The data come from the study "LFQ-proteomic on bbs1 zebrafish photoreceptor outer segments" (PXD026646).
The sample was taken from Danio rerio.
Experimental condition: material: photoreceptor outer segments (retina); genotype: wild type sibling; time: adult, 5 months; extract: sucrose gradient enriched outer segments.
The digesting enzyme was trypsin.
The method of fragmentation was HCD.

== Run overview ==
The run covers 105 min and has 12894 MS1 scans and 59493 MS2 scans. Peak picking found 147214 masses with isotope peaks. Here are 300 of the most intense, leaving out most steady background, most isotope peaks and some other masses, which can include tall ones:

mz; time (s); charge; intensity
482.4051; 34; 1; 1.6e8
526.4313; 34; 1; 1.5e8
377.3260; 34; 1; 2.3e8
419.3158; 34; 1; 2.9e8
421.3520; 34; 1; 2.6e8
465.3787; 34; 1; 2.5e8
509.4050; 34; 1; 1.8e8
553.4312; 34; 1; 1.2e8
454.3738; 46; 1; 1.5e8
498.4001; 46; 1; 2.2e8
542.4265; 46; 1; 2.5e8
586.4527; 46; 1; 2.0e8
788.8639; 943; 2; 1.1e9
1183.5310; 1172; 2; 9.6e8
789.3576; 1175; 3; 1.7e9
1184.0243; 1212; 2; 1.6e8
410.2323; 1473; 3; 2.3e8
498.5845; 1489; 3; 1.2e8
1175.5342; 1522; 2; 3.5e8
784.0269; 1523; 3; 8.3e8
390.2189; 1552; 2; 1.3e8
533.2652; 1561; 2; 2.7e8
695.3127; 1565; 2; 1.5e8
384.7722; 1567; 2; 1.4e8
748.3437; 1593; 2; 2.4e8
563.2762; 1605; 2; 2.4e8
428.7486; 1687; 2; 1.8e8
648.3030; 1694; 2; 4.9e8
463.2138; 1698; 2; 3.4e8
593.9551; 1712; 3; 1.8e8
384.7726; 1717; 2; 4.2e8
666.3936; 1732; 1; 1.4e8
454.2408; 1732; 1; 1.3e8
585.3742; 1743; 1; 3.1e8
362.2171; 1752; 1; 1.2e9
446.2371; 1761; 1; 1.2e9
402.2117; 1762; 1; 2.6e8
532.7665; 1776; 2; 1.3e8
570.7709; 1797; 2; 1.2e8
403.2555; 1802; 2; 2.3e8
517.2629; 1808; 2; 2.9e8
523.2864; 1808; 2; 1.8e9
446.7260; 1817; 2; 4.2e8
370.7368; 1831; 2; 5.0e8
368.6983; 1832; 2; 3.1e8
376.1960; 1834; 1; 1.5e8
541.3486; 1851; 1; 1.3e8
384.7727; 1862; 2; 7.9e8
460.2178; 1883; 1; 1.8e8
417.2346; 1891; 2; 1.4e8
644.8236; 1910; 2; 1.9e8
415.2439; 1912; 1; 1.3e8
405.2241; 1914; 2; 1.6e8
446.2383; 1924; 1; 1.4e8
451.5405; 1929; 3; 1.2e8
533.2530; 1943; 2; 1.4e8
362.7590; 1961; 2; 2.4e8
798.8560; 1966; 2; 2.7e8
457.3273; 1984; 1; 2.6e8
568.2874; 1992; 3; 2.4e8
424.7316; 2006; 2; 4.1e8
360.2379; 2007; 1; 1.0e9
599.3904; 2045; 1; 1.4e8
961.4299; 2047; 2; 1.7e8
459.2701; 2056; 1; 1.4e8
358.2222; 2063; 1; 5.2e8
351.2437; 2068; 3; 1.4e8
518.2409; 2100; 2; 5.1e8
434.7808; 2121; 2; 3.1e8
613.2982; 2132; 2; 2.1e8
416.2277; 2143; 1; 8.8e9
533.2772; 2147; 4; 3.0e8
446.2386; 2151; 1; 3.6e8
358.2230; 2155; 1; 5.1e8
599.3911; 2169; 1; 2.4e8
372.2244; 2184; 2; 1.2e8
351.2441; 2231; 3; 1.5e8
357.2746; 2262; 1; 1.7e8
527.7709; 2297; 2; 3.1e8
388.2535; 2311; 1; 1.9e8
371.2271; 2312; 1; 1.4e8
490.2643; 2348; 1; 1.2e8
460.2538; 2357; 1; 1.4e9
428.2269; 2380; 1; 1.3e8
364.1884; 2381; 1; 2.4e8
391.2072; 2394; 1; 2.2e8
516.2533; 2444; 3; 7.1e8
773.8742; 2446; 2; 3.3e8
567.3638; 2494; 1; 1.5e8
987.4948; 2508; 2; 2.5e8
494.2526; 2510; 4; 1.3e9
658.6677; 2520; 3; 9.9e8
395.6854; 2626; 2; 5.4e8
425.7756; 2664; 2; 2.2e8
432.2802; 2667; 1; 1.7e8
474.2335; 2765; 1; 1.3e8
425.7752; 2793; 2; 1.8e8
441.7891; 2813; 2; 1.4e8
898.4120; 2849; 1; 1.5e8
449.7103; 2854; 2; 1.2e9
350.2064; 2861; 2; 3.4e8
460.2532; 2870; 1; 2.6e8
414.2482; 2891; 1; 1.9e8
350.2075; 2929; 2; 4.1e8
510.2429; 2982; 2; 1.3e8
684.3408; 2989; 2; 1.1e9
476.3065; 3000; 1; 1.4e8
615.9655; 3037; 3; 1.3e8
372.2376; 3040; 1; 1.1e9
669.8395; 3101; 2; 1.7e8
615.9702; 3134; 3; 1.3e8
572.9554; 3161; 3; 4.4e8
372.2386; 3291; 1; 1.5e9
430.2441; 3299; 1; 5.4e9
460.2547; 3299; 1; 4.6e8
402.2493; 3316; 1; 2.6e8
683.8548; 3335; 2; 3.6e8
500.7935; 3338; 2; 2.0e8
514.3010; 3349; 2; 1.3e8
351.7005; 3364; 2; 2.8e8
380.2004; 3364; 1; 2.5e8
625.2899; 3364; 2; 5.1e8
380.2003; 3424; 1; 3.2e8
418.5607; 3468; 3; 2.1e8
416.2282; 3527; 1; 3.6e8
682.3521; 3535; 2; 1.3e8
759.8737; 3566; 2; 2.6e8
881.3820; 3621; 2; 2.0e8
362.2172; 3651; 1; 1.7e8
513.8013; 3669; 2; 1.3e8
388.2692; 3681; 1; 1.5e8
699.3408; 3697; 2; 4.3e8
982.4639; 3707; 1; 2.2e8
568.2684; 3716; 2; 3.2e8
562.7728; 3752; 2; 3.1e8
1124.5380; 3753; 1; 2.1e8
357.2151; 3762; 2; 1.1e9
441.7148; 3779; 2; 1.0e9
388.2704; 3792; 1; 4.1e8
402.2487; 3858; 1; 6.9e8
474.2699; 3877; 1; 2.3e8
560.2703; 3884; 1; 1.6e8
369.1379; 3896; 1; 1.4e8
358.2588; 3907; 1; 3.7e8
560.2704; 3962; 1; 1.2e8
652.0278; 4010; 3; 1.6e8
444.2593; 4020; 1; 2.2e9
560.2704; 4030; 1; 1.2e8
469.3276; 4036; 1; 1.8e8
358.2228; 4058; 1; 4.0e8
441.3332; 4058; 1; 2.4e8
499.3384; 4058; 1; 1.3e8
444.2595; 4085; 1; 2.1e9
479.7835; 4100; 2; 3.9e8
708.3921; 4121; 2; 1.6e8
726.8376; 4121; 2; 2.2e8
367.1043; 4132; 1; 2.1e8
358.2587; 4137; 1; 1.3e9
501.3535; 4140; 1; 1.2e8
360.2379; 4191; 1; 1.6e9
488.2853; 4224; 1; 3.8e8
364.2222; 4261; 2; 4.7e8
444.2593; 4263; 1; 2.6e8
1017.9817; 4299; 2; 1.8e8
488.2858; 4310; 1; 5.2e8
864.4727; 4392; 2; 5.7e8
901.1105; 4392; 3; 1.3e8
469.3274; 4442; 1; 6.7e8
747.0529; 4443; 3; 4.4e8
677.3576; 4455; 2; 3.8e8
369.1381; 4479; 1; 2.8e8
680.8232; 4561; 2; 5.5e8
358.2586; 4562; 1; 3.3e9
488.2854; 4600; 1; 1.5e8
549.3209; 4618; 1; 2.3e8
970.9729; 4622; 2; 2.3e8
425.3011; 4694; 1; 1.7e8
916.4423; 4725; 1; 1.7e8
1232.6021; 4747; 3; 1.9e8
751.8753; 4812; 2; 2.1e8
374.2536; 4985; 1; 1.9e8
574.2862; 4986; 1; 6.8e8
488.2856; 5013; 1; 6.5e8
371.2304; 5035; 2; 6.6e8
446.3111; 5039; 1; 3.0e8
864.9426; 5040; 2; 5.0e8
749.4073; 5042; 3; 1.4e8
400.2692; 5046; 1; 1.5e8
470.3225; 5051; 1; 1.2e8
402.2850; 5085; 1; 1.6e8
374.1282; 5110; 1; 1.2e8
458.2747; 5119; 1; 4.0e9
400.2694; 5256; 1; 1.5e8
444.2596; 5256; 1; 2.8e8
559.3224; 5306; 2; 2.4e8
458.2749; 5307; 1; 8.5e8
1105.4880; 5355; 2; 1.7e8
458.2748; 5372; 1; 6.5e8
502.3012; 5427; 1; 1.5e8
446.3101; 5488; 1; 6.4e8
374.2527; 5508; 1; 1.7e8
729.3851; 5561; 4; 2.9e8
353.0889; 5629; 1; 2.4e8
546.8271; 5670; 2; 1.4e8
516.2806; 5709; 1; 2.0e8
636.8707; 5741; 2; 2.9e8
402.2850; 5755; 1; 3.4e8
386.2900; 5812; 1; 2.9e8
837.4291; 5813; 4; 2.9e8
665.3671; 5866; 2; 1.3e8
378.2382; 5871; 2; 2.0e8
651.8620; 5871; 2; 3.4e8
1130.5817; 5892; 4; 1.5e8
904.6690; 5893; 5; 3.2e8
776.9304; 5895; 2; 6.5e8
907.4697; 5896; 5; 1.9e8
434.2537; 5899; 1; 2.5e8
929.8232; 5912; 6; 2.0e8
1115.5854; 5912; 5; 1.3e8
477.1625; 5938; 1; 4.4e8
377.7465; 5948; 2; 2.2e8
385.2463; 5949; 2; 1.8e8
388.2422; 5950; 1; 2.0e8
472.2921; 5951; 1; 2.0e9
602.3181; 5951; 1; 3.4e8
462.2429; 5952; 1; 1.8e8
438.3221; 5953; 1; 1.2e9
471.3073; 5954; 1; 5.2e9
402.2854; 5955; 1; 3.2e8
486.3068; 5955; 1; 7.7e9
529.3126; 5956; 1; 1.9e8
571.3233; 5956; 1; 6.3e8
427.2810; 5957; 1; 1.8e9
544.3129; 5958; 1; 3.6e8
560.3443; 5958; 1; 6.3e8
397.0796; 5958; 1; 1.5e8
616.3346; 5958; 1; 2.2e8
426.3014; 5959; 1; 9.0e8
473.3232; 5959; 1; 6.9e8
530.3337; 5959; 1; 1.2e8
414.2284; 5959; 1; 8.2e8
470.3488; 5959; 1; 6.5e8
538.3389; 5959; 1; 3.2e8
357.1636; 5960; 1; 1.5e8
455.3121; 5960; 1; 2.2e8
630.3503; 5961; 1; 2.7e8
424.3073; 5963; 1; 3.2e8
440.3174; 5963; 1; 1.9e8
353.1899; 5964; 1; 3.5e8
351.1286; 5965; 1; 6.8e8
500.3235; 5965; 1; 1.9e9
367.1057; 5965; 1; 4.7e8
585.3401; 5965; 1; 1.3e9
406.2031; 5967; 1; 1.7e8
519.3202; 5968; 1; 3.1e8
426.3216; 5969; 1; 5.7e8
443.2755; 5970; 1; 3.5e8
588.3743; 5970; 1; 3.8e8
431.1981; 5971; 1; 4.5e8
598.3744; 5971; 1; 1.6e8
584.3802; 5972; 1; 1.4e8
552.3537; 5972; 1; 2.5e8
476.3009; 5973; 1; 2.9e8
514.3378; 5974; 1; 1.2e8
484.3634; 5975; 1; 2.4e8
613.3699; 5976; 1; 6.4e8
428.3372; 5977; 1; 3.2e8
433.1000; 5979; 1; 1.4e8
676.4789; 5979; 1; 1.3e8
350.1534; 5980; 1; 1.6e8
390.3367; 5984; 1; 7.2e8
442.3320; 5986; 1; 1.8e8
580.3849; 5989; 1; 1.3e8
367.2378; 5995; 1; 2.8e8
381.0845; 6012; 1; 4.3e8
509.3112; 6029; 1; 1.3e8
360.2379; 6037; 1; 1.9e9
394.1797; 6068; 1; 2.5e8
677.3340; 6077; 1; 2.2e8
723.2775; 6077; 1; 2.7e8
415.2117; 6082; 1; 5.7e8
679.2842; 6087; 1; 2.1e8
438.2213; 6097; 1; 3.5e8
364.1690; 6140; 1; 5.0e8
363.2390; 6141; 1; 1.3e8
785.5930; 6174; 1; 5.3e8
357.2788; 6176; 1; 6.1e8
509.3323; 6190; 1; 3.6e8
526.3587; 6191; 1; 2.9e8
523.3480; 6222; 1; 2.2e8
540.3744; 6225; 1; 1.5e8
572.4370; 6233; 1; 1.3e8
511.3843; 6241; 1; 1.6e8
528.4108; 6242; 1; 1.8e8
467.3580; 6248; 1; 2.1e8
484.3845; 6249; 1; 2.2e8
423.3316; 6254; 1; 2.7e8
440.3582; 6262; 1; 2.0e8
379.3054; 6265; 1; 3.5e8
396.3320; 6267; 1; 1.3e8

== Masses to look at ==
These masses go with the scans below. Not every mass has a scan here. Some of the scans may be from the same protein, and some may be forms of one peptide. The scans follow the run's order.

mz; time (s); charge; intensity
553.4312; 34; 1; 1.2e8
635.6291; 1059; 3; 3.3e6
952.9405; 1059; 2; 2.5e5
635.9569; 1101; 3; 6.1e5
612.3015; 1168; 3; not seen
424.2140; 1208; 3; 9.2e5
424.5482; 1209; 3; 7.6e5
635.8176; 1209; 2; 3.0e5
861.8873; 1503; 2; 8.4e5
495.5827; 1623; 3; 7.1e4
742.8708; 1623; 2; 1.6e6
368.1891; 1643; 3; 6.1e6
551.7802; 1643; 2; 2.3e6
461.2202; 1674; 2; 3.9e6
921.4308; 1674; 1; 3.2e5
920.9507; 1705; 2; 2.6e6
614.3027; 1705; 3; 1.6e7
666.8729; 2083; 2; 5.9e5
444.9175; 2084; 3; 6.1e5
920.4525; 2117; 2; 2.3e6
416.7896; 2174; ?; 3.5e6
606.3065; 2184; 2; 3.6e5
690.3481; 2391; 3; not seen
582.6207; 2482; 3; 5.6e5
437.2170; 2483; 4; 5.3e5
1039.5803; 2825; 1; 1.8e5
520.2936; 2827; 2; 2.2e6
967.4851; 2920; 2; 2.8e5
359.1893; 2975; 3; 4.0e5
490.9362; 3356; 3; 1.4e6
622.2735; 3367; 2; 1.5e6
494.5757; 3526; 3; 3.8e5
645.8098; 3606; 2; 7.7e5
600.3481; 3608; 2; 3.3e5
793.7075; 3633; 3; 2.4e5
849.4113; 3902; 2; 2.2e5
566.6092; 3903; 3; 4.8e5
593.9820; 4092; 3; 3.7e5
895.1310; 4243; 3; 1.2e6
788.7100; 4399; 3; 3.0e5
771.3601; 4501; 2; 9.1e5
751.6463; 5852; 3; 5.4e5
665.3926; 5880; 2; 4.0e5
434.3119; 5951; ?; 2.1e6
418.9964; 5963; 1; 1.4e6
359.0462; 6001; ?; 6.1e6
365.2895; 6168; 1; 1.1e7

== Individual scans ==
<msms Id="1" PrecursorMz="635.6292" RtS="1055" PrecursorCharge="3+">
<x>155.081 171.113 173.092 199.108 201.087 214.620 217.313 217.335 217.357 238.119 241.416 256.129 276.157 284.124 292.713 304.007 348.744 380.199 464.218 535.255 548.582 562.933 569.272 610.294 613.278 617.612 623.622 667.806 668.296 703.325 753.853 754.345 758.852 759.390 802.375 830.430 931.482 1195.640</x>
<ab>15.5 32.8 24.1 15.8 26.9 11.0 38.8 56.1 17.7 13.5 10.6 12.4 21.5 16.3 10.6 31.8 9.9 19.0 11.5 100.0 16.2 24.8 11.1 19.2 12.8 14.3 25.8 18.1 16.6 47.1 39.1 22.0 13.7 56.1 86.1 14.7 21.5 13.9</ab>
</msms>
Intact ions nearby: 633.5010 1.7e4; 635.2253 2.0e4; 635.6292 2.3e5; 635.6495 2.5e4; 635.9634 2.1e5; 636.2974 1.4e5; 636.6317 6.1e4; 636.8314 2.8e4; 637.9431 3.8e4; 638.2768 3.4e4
Putative peptide: EATPTADSNSTAPKEEEK - 99%
From: Brain acid soluble protein 1 homolog (basp1, Q1RM09)
Assigned peaks: 276.16 (y2); 759.39 (y6); 380.20 (y6²⁺); 830.43 (y7); 931.48 (y8); 610.29 (y11²⁺); 667.81 (y12²⁺); 703.33 (y13²⁺); 753.85 (y14²⁺); 802.38 (y15²⁺); 535.26 (y15³⁺); 201.09 (b2); 284.12 (b3-H2O); 668.30 (b7-H2O); 173.09 (a2); 171.11 (int(TP-CO)); 199.11 (int(TP))

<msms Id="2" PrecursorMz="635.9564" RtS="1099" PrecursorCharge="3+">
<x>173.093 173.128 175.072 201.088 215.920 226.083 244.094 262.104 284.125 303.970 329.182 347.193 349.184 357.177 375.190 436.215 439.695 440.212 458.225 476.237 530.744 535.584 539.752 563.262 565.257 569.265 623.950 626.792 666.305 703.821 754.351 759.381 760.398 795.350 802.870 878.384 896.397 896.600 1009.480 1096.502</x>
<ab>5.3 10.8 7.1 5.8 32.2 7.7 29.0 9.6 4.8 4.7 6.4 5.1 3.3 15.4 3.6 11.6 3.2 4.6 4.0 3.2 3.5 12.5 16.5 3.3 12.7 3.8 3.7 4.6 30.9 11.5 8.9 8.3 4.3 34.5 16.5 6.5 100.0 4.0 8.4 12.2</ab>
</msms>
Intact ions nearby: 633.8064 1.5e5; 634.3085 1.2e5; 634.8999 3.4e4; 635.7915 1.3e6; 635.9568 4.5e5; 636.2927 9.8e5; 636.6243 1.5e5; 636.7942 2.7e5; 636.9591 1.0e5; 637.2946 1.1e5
Relative to scan 1, this peptide measures about 0.98 Da heavier. The peaks in common include scan 1's b2 and y6. Shifted by that mass, divided by the ion's charge: that scan's y13²⁺ to 703.82, y14²⁺ to 754.35, y15²⁺ to 802.87, y15³⁺ to 535.58.
Putative peptide: EATPTADSN(deam)STAPKEEEK - 75%
From: Brain acid soluble protein 1 homolog (basp1, Q1RM09), if the peptide is right
Assigned peaks: 759.38 (y6); 703.82 (y13²⁺); 754.35 (y14²⁺); 802.87 (y15²⁺); 535.58 (y15³⁺); 569.27 (y16³⁺); 201.09 (b2); 284.13 (b3-H2O); 173.09 (a2)

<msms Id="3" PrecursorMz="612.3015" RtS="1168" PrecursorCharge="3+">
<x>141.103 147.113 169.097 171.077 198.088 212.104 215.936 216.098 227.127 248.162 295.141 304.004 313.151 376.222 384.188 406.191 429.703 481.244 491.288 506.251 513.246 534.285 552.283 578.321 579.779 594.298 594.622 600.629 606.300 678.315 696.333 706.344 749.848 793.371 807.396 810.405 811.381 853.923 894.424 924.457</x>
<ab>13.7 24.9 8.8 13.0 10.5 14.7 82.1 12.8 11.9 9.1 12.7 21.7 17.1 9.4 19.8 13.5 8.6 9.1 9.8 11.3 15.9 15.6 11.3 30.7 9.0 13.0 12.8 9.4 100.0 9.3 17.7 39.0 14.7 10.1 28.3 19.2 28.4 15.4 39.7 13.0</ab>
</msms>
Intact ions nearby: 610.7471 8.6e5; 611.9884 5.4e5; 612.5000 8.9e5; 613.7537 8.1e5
Putative peptide: QSSARPNSLSTGDSAGATK - 99%
From: Microtubule-associated protein (map4l, E7FBI2)
Assigned peaks: 147.11 (y1); 248.16 (y2); 376.22 (y4); 534.29 (y6); 706.34 (y8); 807.40 (y9); 894.42 (y10); 810.41 (y17²⁺); 853.92 (y18²⁺); 216.10 (b2); 198.09 (b2-H2O); 513.25 (b5-NH3); 811.38 (b8-NH3); 406.19 (b8-NH3²⁺); 924.46 (b9-NH3); 506.25 (b10-NH3²⁺); 749.85 (b16-H2O²⁺); 606.30 (prec-H2O³⁺); 212.10 (int(PN))

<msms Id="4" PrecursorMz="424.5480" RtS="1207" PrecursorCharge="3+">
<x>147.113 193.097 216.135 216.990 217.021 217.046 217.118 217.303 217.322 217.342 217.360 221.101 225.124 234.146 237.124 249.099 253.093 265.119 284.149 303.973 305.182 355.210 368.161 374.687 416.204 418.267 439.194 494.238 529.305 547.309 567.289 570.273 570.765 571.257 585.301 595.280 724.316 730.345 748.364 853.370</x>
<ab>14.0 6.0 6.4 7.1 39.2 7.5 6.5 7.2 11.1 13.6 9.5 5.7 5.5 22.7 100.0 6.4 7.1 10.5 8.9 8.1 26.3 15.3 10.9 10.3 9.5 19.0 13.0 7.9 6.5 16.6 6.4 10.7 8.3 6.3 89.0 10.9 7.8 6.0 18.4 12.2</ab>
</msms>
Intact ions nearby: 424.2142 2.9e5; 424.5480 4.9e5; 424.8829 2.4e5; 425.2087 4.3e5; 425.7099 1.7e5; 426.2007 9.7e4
Putative peptide: LQHDTEELASK with an M+1 precursor - 99%
From: Purine-rich element-binding protein Ab (purab, A0A0R4I9N0)
Assigned peaks: 147.11 (y1); 234.15 (y2); 305.18 (y3); 418.27 (y4); 547.31 (y5); 494.24 (b4); 595.28 (b5); 853.37 (b7); 216.14 (y2-H2O); 217.12 (y2-NH3); 570.27 (y10-H2O²⁺); 570.77 (y10-NH3²⁺); 225.12 (b2-NH3); 567.29 (a5)

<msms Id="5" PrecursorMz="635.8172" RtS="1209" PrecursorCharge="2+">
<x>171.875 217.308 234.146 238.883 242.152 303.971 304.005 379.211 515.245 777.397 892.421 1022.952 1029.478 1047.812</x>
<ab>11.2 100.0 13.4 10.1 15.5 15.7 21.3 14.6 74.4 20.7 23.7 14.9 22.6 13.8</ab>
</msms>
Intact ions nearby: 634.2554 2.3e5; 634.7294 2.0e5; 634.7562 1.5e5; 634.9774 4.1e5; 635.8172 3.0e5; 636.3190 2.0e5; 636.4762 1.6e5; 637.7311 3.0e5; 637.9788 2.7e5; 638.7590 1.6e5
Putative peptide: LQHDTEELASK - 90%
From: Purine-rich element-binding protein Ab (purab, A0A0R4I9N0)
Assigned peaks: 234.15 (y2); 777.40 (y7); 892.42 (y8); 1029.48 (y9); 515.25 (y9²⁺); 242.15 (b2); 379.21 (b3)

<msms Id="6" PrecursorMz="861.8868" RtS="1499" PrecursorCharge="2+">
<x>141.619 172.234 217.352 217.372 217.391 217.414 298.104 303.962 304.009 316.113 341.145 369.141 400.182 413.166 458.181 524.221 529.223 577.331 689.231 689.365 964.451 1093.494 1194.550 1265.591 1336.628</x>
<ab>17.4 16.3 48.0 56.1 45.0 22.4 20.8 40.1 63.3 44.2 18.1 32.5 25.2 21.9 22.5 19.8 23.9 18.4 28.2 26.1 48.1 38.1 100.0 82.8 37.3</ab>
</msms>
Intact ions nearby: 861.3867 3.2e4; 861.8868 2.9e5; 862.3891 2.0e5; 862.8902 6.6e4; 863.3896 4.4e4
Putative peptide: EDAAAATETTN(deam)DTAAAAK - 75%
From: Brain acid soluble protein 1 homolog (basp1, Q1RM09), if the peptide is right
Assigned peaks: 964.45 (y10); 1093.49 (y11); 1194.55 (y12); 1265.59 (y13); 1336.63 (y14); 316.11 (b3); 458.18 (b5); 529.22 (b6); 298.10 (b3-H2O); 369.14 (b4-H2O)

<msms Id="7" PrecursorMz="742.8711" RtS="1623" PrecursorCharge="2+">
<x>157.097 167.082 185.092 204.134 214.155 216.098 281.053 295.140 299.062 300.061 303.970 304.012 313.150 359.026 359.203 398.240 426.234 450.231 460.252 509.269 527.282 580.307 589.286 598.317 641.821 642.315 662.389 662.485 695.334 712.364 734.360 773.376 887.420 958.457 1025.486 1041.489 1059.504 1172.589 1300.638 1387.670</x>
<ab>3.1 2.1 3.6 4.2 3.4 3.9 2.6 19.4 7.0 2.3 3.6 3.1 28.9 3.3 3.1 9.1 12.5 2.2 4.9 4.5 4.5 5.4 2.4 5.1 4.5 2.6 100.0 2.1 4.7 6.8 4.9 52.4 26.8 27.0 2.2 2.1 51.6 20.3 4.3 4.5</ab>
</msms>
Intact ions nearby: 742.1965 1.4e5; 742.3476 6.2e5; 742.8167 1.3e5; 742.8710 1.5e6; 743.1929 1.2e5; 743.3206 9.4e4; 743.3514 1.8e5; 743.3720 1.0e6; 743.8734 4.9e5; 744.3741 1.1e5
Putative peptide: PSQITANPSETSPR - 99%
From: Microtubule-associated protein (map4l, E7FBI2)
Assigned peaks: 359.20 (y3); 460.25 (y4); 773.38 (y7); 887.42 (y8); 958.46 (y9); 1059.50 (y10); 1172.59 (y11); 1300.64 (y12); 1387.67 (y13); 185.09 (b2); 313.15 (b3); 426.23 (b4); 527.28 (b5); 598.32 (b6); 712.36 (b7); 1025.49 (b10); 1041.49 (y10-H2O); 641.82 (y12-H2O²⁺); 642.32 (y12-NH3²⁺); 167.08 (b2-H2O); 295.14 (b3-H2O); 509.27 (b5-H2O); 580.31 (b6-H2O); 695.33 (b7-NH3); 157.10 (a2); 398.24 (a4); 734.36 (prec-NH3²⁺); 216.10 (int(SQ))

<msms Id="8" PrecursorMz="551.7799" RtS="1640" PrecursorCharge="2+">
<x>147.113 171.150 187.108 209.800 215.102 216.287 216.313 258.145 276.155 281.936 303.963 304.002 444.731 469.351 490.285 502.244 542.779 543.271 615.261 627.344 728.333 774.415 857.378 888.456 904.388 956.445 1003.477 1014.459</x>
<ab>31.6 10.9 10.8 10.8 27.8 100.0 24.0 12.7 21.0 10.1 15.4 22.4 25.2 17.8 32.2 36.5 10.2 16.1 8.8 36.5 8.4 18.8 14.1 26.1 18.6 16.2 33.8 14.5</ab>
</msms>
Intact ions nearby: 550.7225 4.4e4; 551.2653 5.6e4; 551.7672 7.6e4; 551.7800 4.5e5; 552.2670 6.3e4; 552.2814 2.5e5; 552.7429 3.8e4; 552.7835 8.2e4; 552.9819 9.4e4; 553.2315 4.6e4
Putative peptide: VDNFHTIEK - 99%
From: Microtubule-associated protein (map4l, E7FBI2)
Assigned peaks: 147.11 (y1); 276.16 (y2); 490.29 (y4); 627.34 (y5); 774.42 (y6); 888.46 (y7); 444.73 (y7²⁺); 1003.48 (y8); 502.24 (y8²⁺); 215.10 (b2); 956.45 (b8); 258.15 (y2-H2O); 187.11 (a2); 543.27 (prec-NH3²⁺)

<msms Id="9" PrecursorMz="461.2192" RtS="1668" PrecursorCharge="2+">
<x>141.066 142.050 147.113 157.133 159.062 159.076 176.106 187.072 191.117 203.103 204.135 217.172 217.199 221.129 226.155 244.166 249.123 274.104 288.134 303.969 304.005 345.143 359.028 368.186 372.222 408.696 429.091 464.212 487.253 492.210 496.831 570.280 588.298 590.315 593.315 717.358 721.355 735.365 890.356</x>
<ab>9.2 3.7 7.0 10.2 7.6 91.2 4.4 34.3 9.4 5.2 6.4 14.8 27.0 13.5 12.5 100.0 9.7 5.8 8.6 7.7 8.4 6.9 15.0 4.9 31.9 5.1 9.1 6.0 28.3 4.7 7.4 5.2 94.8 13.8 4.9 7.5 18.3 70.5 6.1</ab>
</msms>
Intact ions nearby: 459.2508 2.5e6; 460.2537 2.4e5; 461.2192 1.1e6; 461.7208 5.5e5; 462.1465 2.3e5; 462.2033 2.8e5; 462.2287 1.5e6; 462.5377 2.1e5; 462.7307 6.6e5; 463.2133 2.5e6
Putative peptide: DAFTDGAPK - 99%
From: Microtubule-associated protein (map4l, E7FBI2)
Assigned peaks: 147.11 (y1); 244.17 (y2); 372.22 (y4); 487.25 (y5); 588.30 (y6); 735.37 (y7); 368.19 (y7²⁺); 187.07 (b2); 226.16 (y2-H2O); 570.28 (y6-H2O); 717.36 (y7-H2O); 159.08 (a2); 221.13 (int(FT-CO)); 249.12 (int(FT)); 274.10 (int(TDG)); 345.14 (int(TDGA))

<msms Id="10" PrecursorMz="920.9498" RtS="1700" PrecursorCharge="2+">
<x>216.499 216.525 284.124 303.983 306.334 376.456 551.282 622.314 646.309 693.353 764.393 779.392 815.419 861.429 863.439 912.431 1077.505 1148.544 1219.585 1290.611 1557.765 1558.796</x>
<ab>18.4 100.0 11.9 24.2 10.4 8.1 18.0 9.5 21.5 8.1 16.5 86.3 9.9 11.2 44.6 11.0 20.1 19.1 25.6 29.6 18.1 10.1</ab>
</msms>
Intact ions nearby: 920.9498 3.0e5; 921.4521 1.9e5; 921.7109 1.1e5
Putative peptide: DPAPAVAAASESKPDAESK - 90%
From: Brain acid soluble protein 1 homolog (basp1, Q1RM09)
Assigned peaks: 646.31 (y6); 861.43 (y8); 1077.51 (y10); 1148.54 (y11); 1219.59 (y12); 1290.61 (y13); 1557.77 (y16); 779.39 (y16²⁺); 863.44 (y18²⁺); 284.12 (b3); 551.28 (b6); 622.31 (b7); 693.35 (b8); 764.39 (b9); 912.43 (prec-NH3²⁺)

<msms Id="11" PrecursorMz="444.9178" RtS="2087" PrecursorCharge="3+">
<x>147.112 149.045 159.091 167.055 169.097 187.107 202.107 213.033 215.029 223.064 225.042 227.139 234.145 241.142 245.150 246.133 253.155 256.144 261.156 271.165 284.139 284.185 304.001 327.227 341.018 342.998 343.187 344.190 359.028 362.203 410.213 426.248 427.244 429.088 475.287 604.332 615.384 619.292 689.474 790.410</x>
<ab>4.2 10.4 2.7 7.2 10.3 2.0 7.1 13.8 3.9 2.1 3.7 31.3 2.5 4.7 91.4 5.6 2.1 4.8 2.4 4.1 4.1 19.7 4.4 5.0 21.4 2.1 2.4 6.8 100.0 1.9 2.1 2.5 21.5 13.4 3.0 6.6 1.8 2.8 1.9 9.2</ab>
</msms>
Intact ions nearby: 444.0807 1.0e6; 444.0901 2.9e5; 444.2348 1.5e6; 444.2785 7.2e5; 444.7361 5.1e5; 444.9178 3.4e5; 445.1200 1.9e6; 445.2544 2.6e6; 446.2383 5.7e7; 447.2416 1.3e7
Putative peptide: HVPGGGNVQILNK - 90%
From: Microtubule-associated protein (map4l, E7FBI2)
Assigned peaks: 147.11 (y1); 261.16 (y2); 615.38 (y5); 619.29 (b7)

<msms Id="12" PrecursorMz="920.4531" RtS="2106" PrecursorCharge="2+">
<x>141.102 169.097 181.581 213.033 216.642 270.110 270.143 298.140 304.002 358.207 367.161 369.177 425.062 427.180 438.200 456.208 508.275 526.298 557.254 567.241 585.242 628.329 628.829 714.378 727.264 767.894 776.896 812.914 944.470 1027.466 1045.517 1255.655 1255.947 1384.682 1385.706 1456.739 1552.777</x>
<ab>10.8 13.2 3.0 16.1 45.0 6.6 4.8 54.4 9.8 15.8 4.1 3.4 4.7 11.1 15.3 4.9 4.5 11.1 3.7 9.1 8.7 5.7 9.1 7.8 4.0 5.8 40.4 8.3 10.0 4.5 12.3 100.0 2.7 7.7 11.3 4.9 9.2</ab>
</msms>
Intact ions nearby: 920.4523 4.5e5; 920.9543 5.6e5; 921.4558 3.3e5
Putative peptide: ESAPAEPITTETSPAPNK - 90%
From: Brain acid soluble protein 1 homolog (basp1, Q1RM09)
Assigned peaks: 358.21 (y3); 526.30 (y5); 714.38 (y7); 944.47 (y9); 1045.52 (y10); 1255.66 (y12); 628.33 (y12²⁺); 1384.68 (y13); 1552.78 (y15); 776.90 (y15²⁺); 456.21 (b5); 767.89 (y15-H2O²⁺); 270.11 (b3-H2O); 367.16 (b4-H2O); 438.20 (b5-H2O); 567.24 (b6-H2O); 141.10 (int(AP-CO)); 169.10 (int(AP)); 298.14 (int(PAE)); 369.18 (int(APAE)); 508.28 (int(PAEPI))

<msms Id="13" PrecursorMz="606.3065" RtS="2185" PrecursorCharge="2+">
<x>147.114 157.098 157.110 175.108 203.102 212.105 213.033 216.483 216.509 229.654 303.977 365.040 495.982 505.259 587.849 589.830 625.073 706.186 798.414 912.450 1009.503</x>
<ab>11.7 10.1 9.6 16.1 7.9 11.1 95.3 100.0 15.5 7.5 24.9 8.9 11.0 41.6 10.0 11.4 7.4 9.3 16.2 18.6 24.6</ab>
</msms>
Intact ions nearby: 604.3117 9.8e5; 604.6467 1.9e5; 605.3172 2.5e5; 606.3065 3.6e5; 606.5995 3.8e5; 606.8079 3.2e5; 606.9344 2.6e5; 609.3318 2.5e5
Putative peptide: TTPNNGAVYFK - 90%
From: Cannabinoid receptor-interacting protein 1b (cnrip1b, E9QJH9)
Assigned peaks: 147.11 (y1); 798.41 (y7); 912.45 (y8); 1009.50 (y9); 505.26 (y9²⁺); 203.10 (b2); 175.11 (a2)

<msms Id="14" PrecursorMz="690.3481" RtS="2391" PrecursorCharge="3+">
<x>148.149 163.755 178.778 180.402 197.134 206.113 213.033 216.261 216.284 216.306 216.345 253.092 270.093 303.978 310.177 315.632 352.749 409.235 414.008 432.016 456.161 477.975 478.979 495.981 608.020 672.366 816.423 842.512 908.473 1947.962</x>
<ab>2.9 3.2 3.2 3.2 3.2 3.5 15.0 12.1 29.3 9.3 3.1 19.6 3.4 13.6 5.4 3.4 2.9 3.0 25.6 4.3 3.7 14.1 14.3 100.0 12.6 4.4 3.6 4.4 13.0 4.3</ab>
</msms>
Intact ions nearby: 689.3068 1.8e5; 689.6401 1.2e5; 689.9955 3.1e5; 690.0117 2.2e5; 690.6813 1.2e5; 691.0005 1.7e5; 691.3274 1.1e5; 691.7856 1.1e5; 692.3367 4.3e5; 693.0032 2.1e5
Putative peptide: HDPQGEIRPSPPGQYVYK with an M+1 precursor - 60%
From: Microtubule-associated protein (map4l, E7FBI2), if the peptide is right
Assigned peaks: 310.18 (y2); 908.47 (y16²⁺); 253.09 (b2)

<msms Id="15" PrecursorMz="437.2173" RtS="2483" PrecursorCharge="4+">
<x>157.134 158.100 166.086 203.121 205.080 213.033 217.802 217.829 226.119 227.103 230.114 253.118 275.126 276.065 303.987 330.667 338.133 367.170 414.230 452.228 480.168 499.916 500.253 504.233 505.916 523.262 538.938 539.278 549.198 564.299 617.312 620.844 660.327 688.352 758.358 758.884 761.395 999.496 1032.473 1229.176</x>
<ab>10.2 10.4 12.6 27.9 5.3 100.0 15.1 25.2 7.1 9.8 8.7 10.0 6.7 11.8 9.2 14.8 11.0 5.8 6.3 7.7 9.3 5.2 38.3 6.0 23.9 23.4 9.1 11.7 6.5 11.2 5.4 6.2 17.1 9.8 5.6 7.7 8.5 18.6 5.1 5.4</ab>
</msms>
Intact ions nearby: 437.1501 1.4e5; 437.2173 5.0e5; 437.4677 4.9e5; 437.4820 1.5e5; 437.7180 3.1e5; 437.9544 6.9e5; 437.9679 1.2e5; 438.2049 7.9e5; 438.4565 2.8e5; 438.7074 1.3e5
Putative peptide: MVC(cam)DIKPEIHANYR - 99%
From: V-type proton ATPase subunit G (atp6v1g1, Q6PBR5)
Assigned peaks: 452.23 (y3); 523.26 (y4); 660.33 (y5); 330.67 (y5²⁺); 999.50 (y8); 500.25 (y8²⁺); 564.30 (y9²⁺); 620.84 (y10²⁺); 414.23 (y10³⁺); 758.36 (y12²⁺); 505.92 (y12³⁺); 538.94 (y13³⁺); 203.12 (a2)

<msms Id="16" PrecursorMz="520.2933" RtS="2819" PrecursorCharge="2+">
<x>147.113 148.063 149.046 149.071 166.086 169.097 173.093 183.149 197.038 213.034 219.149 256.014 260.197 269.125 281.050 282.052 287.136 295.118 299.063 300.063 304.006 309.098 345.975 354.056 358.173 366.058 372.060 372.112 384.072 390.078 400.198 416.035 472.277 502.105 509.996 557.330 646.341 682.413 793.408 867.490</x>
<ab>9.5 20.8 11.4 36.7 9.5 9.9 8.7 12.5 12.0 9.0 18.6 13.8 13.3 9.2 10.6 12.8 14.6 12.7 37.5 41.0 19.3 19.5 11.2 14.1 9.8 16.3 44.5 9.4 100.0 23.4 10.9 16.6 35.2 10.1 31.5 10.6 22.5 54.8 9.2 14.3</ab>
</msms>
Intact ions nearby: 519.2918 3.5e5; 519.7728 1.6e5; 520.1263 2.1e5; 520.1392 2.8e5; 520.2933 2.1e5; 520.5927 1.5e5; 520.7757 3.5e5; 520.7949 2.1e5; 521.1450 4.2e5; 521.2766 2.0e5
Putative peptide: ATNAPLPDLK - 99%
From: Microtubule-associated protein (map4l, E7FBI2)
Assigned peaks: 147.11 (y1); 260.20 (y2); 472.28 (y4); 682.41 (y6); 867.49 (y8); 173.09 (b2); 287.14 (b3); 358.17 (b4); 269.13 (b3-H2O)

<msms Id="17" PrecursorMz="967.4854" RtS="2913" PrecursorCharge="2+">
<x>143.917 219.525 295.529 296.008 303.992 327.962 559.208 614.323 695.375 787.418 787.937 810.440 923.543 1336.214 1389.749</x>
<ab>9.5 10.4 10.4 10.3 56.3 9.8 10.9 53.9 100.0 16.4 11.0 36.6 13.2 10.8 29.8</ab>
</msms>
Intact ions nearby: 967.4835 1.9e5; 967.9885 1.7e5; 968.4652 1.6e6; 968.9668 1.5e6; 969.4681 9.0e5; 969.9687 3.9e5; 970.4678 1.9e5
Putative peptide: SEGSPSPPANSLPVPAGNGAK - 90%
From: Microtubule-associated protein (map4l, E7FBI2)
Assigned peaks: 614.32 (y7); 810.44 (y9); 923.54 (y10); 1389.75 (y15); 695.38 (y15²⁺); 787.42 (y17²⁺)

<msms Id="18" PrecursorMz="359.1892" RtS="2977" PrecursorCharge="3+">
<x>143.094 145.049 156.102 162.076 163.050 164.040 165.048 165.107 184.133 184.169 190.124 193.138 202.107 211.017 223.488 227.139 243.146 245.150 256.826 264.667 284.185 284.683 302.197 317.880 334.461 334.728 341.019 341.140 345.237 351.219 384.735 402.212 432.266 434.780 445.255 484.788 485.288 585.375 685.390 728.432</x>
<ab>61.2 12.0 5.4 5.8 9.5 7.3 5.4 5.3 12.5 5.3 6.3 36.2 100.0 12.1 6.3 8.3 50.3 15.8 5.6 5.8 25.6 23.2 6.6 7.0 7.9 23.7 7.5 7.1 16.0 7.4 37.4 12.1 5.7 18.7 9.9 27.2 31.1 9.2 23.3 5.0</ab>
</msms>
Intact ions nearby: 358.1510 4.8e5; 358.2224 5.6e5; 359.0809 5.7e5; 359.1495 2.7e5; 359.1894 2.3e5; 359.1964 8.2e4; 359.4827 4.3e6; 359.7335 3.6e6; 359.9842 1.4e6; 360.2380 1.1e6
Putative peptide: LDFSHITSR - 60%
From: Microtubule-associated protein (map4l, E7FBI2), if the peptide is right
Assigned peaks: none made

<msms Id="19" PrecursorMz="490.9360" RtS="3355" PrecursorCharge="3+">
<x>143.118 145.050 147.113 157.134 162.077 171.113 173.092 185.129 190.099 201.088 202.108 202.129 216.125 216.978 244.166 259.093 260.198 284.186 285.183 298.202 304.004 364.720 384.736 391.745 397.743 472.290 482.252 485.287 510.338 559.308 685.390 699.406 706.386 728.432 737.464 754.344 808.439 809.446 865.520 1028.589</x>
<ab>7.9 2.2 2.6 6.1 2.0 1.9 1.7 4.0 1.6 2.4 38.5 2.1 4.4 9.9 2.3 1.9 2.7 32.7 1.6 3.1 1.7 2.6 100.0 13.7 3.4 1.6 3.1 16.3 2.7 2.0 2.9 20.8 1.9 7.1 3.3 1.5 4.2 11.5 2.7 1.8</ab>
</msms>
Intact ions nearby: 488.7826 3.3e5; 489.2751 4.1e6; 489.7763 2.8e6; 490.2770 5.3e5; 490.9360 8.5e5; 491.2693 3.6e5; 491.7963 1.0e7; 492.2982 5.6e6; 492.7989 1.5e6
Putative peptide: LAEEYQNIHIIK - 90%
From: Si:dkey-12e7.4 (si:dkey-12e7.4, Q1LWF3)
Assigned peaks: 147.11 (y1); 260.20 (y2); 510.34 (y4); 737.46 (y6); 865.52 (y7); 1028.59 (y8); 185.13 (b2); 157.13 (a2)

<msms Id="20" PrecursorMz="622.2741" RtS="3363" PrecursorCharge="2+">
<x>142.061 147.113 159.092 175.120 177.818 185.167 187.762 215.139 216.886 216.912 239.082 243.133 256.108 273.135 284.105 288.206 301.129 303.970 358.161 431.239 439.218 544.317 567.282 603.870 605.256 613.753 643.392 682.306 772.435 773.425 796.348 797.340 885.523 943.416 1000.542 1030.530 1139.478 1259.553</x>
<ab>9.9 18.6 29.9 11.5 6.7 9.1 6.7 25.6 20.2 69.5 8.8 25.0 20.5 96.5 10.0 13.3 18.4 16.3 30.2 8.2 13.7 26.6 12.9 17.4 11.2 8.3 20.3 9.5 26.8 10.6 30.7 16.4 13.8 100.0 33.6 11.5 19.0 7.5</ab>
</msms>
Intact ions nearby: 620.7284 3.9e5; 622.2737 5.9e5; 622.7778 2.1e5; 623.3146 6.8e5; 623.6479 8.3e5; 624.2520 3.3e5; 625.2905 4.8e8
Putative peptide: NWFNDQYEK - 99%
From: Apolipoprotein C-I (apoc1, E9QDI1)
Assigned peaks: 147.11 (y1); 439.22 (y3); 567.28 (y4); 682.31 (y5); 796.35 (y6); 943.42 (y7); 301.13 (b2); 284.11 (b2-NH3); 273.14 (a2); 613.75 (prec-NH3²⁺); 159.09 (imm. W)

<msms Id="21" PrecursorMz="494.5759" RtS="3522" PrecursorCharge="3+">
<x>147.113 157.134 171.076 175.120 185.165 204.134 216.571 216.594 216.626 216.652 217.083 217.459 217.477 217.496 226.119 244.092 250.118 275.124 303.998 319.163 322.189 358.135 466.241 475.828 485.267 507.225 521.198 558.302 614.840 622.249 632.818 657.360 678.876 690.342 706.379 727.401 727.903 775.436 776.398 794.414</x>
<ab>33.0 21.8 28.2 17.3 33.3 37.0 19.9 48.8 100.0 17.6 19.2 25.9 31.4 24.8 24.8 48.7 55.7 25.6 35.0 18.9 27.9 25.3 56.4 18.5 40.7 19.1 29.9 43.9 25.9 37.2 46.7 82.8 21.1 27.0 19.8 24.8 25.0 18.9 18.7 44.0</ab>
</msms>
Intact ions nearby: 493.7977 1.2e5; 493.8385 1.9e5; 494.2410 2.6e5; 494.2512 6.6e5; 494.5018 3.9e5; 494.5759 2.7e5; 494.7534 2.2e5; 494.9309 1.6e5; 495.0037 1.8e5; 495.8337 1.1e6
Putative peptide: TDYRPLLDGMDGK with an M+1 precursor - 99%
From: Microtubule-associated protein (map4l, E7FBI2)
Assigned peaks: 147.11 (y1); 204.13 (y2); 319.16 (y3); 507.23 (y5); 622.25 (y6); 632.82 (y11²⁺); 690.34 (y12²⁺); 217.08 (b2)

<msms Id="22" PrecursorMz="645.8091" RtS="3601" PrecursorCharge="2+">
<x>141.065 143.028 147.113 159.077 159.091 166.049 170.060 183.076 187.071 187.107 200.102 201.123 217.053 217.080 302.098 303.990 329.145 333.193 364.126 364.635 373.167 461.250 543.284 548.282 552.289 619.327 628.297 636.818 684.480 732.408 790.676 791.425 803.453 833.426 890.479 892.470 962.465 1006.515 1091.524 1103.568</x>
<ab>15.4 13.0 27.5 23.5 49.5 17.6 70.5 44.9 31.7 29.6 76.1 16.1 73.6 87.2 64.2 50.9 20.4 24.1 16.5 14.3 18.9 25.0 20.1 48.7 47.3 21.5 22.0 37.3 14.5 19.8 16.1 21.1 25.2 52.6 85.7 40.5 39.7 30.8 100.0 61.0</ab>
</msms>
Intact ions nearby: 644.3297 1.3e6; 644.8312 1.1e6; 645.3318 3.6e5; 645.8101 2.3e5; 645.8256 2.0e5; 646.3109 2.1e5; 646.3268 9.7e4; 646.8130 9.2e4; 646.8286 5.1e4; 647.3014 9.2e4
Putative peptide: AQEEWVSGAWK - 99%
From: Secretory carrier-associated membrane protein (scamp5b, F1R1Z1)
Assigned peaks: 147.11 (y1); 333.19 (y2); 461.25 (y4); 548.28 (y5); 833.43 (y7); 962.47 (y8); 1091.52 (y9); 200.10 (b2); 329.15 (b3); 183.08 (b2-NH3); 159.09 (imm. W)

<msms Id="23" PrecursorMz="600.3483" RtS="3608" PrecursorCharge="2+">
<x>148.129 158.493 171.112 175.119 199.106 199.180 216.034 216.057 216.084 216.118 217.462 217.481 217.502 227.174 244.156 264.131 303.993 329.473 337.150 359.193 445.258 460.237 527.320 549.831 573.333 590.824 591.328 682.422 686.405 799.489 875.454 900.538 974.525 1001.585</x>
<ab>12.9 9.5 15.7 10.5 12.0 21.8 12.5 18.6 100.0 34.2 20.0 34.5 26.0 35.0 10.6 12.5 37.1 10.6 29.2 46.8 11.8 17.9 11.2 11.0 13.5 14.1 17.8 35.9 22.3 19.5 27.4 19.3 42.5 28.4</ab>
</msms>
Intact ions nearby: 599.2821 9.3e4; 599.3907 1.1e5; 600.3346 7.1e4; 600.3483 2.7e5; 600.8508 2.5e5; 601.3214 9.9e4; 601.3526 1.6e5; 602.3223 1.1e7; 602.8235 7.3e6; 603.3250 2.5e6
Putative peptide: TPTTILLTPDK - 99%
From: Heat shock 70 kDa protein 12A isoform X1 (hspa12a, A0AC58HNR1)
Assigned peaks: 359.19 (y3); 460.24 (y4); 686.41 (y6); 799.49 (y7); 900.54 (y8); 1001.59 (y9); 549.83 (y10²⁺); 199.11 (b2); 171.11 (a2)

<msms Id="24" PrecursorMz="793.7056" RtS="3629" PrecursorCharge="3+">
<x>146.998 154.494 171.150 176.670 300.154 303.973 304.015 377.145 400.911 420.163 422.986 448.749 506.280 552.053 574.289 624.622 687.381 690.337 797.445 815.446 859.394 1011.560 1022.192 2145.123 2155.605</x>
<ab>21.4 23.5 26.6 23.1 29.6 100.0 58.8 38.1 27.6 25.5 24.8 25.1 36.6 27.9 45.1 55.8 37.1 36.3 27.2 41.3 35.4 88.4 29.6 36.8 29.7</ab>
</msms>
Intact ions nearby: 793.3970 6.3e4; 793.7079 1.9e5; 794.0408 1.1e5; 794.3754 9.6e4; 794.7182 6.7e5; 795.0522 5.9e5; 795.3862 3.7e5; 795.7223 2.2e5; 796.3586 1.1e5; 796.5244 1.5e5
Putative peptide: NDFQSGPASM(ox)IGM(ox)PVQLGNQQK - 60%
From: Microtubule-associated protein (map4l, E7FBI2), if the peptide is right
Assigned peaks: 574.29 (y5); 687.38 (y6); 815.45 (y7); 1011.56 (y9); 506.28 (y9²⁺); 377.15 (b3)

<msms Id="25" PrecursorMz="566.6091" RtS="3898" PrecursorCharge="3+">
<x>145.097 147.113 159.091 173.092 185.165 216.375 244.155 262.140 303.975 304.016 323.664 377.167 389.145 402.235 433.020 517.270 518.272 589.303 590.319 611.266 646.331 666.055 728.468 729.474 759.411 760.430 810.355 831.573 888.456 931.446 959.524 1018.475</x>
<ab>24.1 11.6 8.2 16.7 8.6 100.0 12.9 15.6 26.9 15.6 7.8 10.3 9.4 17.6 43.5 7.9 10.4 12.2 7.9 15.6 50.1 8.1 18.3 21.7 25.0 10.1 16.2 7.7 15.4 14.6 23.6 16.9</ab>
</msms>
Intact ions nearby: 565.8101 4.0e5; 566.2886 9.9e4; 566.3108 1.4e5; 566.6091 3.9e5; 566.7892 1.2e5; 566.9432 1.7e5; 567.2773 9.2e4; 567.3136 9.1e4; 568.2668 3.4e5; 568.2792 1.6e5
Putative peptide: RDFVAGLEAQSFDDK - 99%
From: Microtubule-associated protein (map4l, E7FBI2)
Assigned peaks: 147.11 (y1); 262.14 (y2); 377.17 (y3); 611.27 (y5); 810.36 (y7); 518.27 (b4); 589.30 (b5); 646.33 (b6); 323.66 (b6²⁺); 759.41 (b7); 888.46 (b8)

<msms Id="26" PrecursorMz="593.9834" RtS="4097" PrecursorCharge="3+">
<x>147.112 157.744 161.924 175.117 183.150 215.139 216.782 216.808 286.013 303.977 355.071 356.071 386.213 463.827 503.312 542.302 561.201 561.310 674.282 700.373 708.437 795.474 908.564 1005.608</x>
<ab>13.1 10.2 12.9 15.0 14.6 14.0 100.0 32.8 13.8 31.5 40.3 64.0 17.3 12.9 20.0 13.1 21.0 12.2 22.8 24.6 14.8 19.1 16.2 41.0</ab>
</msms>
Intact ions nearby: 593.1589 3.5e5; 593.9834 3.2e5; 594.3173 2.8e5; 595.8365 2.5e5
Putative peptide: SM(ox)GDPGITPLSPTHILK - 90%
From: Heat shock 70 kDa protein 12A isoform X1 (hspa12a, A0AC58HNR1)
Assigned peaks: 147.11 (y1); 708.44 (y6); 795.47 (y7); 908.56 (y8); 1005.61 (y9); 503.31 (y9²⁺); 561.20 (b6); 674.28 (b7)

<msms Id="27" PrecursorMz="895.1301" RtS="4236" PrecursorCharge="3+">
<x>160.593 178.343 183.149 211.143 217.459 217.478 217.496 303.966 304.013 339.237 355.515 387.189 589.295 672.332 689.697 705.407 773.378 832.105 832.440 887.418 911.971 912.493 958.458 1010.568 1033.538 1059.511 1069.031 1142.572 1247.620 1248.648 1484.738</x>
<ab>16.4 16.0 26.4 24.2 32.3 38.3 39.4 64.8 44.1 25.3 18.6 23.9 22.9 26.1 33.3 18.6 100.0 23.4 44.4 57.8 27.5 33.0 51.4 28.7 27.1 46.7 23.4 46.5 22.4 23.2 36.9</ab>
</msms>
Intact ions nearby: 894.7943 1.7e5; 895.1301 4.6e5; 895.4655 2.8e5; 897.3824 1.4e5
Putative peptide: TSPLFANEPLKPSQITANPSETSPR with an M+1 precursor - 90%
From: Microtubule-associated protein (map4l, E7FBI2)
Assigned peaks: 589.30 (y5); 773.38 (y7); 387.19 (y7²⁺); 887.42 (y8); 958.46 (y9); 1059.51 (y10); 1484.74 (y14); 911.97 (y17²⁺); 1033.54 (y19²⁺); 1069.03 (y20²⁺); 1142.57 (y21²⁺); 832.11 (y23³⁺); 183.15 (int(PL-CO)); 211.14 (int(PL)); 339.24 (int(PLK)); 672.33 (int(PLFANE)); 832.44 (y23³⁺ iso1)

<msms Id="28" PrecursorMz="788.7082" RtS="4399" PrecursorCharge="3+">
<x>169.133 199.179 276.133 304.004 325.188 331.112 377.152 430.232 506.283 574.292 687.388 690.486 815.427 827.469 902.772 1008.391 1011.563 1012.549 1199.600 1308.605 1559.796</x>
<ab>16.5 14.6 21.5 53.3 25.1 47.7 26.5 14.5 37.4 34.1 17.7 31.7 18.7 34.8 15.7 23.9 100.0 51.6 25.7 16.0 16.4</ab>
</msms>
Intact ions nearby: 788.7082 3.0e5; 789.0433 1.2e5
Putative peptide: NDFQSGPASM(ox)IGMPVQLGNQQK with an M+1 precursor - 80%; or NDFQSGPASMIGM(ox)PVQLGNQQK with an M+1 precursor - 10%
The peaks do not settle the modification site.
From: Microtubule-associated protein (map4l, E7FBI2)
Assigned peaks (first sequence): 574.29 (y5); 687.39 (y6); 815.43 (y7); 1011.56 (y9); 506.28 (y9²⁺); 1199.60 (y11); 377.15 (b3); 276.13 (int(FQ)); 325.19 (int(PVQ))

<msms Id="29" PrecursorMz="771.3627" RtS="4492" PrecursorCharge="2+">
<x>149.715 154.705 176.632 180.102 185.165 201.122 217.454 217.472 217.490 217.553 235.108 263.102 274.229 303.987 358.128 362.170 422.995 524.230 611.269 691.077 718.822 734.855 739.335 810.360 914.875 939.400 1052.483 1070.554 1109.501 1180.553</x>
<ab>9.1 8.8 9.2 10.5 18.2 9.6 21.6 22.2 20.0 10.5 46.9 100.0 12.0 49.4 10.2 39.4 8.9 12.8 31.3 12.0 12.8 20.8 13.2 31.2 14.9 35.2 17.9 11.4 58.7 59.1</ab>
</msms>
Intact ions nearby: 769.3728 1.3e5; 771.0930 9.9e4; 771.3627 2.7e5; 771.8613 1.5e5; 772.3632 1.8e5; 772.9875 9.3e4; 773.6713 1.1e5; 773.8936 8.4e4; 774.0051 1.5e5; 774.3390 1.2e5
Against scan 25, this peptide measures about 156.09 Da lighter. Shared peaks include that scan's y5 and y7. Shifted by that mass: that scan's b4 to 362.17 (b3 here).
Putative peptide: DFVAGLEAQSFDDK - 99%
From: Microtubule-associated protein (map4l, E7FBI2)
Assigned peaks: 524.23 (y4); 611.27 (y5); 739.34 (y6); 810.36 (y7); 939.40 (y8); 1052.48 (y9); 1109.50 (y10); 1180.55 (y11); 263.10 (b2); 362.17 (b3); 235.11 (a2)

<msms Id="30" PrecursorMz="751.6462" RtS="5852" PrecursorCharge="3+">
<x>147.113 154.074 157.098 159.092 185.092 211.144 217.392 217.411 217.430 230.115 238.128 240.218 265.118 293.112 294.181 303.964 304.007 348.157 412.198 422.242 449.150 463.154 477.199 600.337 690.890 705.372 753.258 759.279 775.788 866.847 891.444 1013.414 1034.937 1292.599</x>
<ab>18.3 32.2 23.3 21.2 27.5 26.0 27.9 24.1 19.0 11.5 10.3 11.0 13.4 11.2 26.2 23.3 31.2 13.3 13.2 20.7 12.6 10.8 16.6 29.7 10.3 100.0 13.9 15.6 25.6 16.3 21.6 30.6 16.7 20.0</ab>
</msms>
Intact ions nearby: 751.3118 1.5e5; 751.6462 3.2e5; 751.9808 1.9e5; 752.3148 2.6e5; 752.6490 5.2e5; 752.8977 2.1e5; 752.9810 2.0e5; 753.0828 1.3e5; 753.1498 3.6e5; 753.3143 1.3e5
Putative peptide: no peptide assigned

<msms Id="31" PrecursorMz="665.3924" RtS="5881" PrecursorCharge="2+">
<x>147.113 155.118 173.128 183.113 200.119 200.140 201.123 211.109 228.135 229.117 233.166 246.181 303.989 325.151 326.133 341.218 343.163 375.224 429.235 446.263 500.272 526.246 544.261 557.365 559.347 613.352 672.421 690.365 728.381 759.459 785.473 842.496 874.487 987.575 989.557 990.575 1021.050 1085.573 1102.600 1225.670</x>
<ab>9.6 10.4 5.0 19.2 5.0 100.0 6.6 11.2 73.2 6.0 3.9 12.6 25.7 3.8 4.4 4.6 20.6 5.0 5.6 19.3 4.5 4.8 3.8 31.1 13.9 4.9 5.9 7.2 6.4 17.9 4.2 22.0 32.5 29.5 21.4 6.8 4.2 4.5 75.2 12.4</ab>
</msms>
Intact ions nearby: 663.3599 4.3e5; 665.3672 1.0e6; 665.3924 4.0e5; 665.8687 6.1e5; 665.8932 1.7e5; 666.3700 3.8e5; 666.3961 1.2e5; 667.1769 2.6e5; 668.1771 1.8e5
Putative peptide: GAVLFGLDPSIIK - 99%
From: Heat shock 70 kDa protein 12A isoform X1 (hspa12a, A0AC58HNR1)
Assigned peaks: 147.11 (y1); 557.37 (y5); 785.47 (y7); 842.50 (y8); 989.56 (y9); 228.14 (b3); 341.22 (b4); 200.14 (a3); 173.13 (int(SI-CO)); 183.11 (int(SI-H2O)); 201.12 (int(SI)); 229.12 (int(LD))
Probably co-isolated: NLDLDSIIAEVK, 2+, precursor 665.37. Ions: 246.18 (y2); 343.16 (b3); 375.22 (y3); 446.26 (y4); 559.35 (y5); 759.46 (y7); 874.49 (y8); 987.58 (y9); 1102.60 (y10)

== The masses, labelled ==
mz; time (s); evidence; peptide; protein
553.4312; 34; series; likely a PEG-type polymer or detergent, one of a series with steps of C2H4O; -
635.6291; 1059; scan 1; EATPTADSNSTAPKEEEK; basp1
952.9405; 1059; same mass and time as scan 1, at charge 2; EATPTADSNSTAPKEEEK; basp1
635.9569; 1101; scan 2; EATPTADSN(deam)STAPKEEEK (uncertain); basp1, if the peptide is right
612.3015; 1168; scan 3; QSSARPNSLSTGDSAGATK; map4l
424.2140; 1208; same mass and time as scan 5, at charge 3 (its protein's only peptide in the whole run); LQHDTEELASK; purab (rests on one peptide)
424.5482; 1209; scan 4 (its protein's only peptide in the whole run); LQHDTEELASK with an M+1 precursor; purab (rests on one peptide)
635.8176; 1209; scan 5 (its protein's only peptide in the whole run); LQHDTEELASK; purab (rests on one peptide)
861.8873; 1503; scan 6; EDAAAATETTN(deam)DTAAAAK (uncertain); basp1, if the peptide is right
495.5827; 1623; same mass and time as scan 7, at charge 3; PSQITANPSETSPR; map4l
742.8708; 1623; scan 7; PSQITANPSETSPR; map4l
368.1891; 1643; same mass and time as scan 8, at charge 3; VDNFHTIEK; map4l
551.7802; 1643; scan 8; VDNFHTIEK; map4l
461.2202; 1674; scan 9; DAFTDGAPK; map4l
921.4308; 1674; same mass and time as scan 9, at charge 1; DAFTDGAPK; map4l
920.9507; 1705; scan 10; DPAPAVAAASESKPDAESK; basp1
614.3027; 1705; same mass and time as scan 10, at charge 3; DPAPAVAAASESKPDAESK; basp1
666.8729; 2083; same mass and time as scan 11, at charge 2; HVPGGGNVQILNK; map4l
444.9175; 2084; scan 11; HVPGGGNVQILNK; map4l
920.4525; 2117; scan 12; ESAPAEPITTETSPAPNK; basp1
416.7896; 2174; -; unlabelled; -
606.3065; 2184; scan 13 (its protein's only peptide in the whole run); TTPNNGAVYFK; cnrip1b (rests on one peptide)
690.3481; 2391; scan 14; HDPQGEIRPSPPGQYVYK with an M+1 precursor (uncertain); map4l, if the peptide is right
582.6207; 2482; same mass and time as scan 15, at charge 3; MVC(cam)DIKPEIHANYR; atp6v1g1
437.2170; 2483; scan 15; MVC(cam)DIKPEIHANYR; atp6v1g1
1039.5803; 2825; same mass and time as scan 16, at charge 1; ATNAPLPDLK; map4l
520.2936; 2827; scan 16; ATNAPLPDLK; map4l
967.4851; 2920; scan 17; SEGSPSPPANSLPVPAGNGAK; map4l
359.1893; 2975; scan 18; LDFSHITSR (uncertain); map4l, if the peptide is right
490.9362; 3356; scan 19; LAEEYQNIHIIK; si:dkey-12e7.4
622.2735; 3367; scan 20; NWFNDQYEK; apoc1
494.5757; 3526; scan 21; TDYRPLLDGMDGK with an M+1 precursor; map4l
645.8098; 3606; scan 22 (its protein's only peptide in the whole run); AQEEWVSGAWK; scamp5b (rests on one peptide)
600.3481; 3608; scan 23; TPTTILLTPDK; hspa12a
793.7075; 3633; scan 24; NDFQSGPASM(ox)IGM(ox)PVQLGNQQK (uncertain); map4l, if the peptide is right
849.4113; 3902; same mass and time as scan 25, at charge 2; RDFVAGLEAQSFDDK; map4l
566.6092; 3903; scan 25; RDFVAGLEAQSFDDK; map4l
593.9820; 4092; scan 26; SM(ox)GDPGITPLSPTHILK; hspa12a
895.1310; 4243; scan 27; TSPLFANEPLKPSQITANPSETSPR with an M+1 precursor; map4l
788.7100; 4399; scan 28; NDFQSGPASM(ox)IGMPVQLGNQQK with an M+1 precursor (site uncertain); map4l
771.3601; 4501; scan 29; DFVAGLEAQSFDDK; map4l
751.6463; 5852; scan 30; unlabelled; -
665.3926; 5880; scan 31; GAVLFGLDPSIIK; hspa12a
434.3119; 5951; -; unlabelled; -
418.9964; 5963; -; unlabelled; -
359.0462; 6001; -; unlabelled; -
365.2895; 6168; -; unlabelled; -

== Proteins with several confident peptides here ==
- Scans 1, 10 and 12: 3 peptides of Brain acid soluble protein 1 homolog (basp1, Q1RM09). These scans cover residues 60-77, 145-163 and 172-189 of its 197 residues. Scans 2 and 6 may belong here too.
- Scans 3, 7, 8, 9, 11, 16, 17, 21, 25, 27, 28 and 29: 12 peptides of Microtubule-associated protein (map4l, E7FBI2). These scans cover residues 7-15, 24-38, 46-58, 92-113, 155-179, 563-571, 693-711, 865-874, 937-949 and 1014-1034 of its 1067 residues. Scans 14, 18 and 24 may belong here too.
- Scans 23, 26 and 31: 3 peptides of Heat shock 70 kDa protein 12A isoform X1 (hspa12a, A0AC58HNR1). These scans cover residues 25-41, 97-107 and 515-527 of its 671 residues.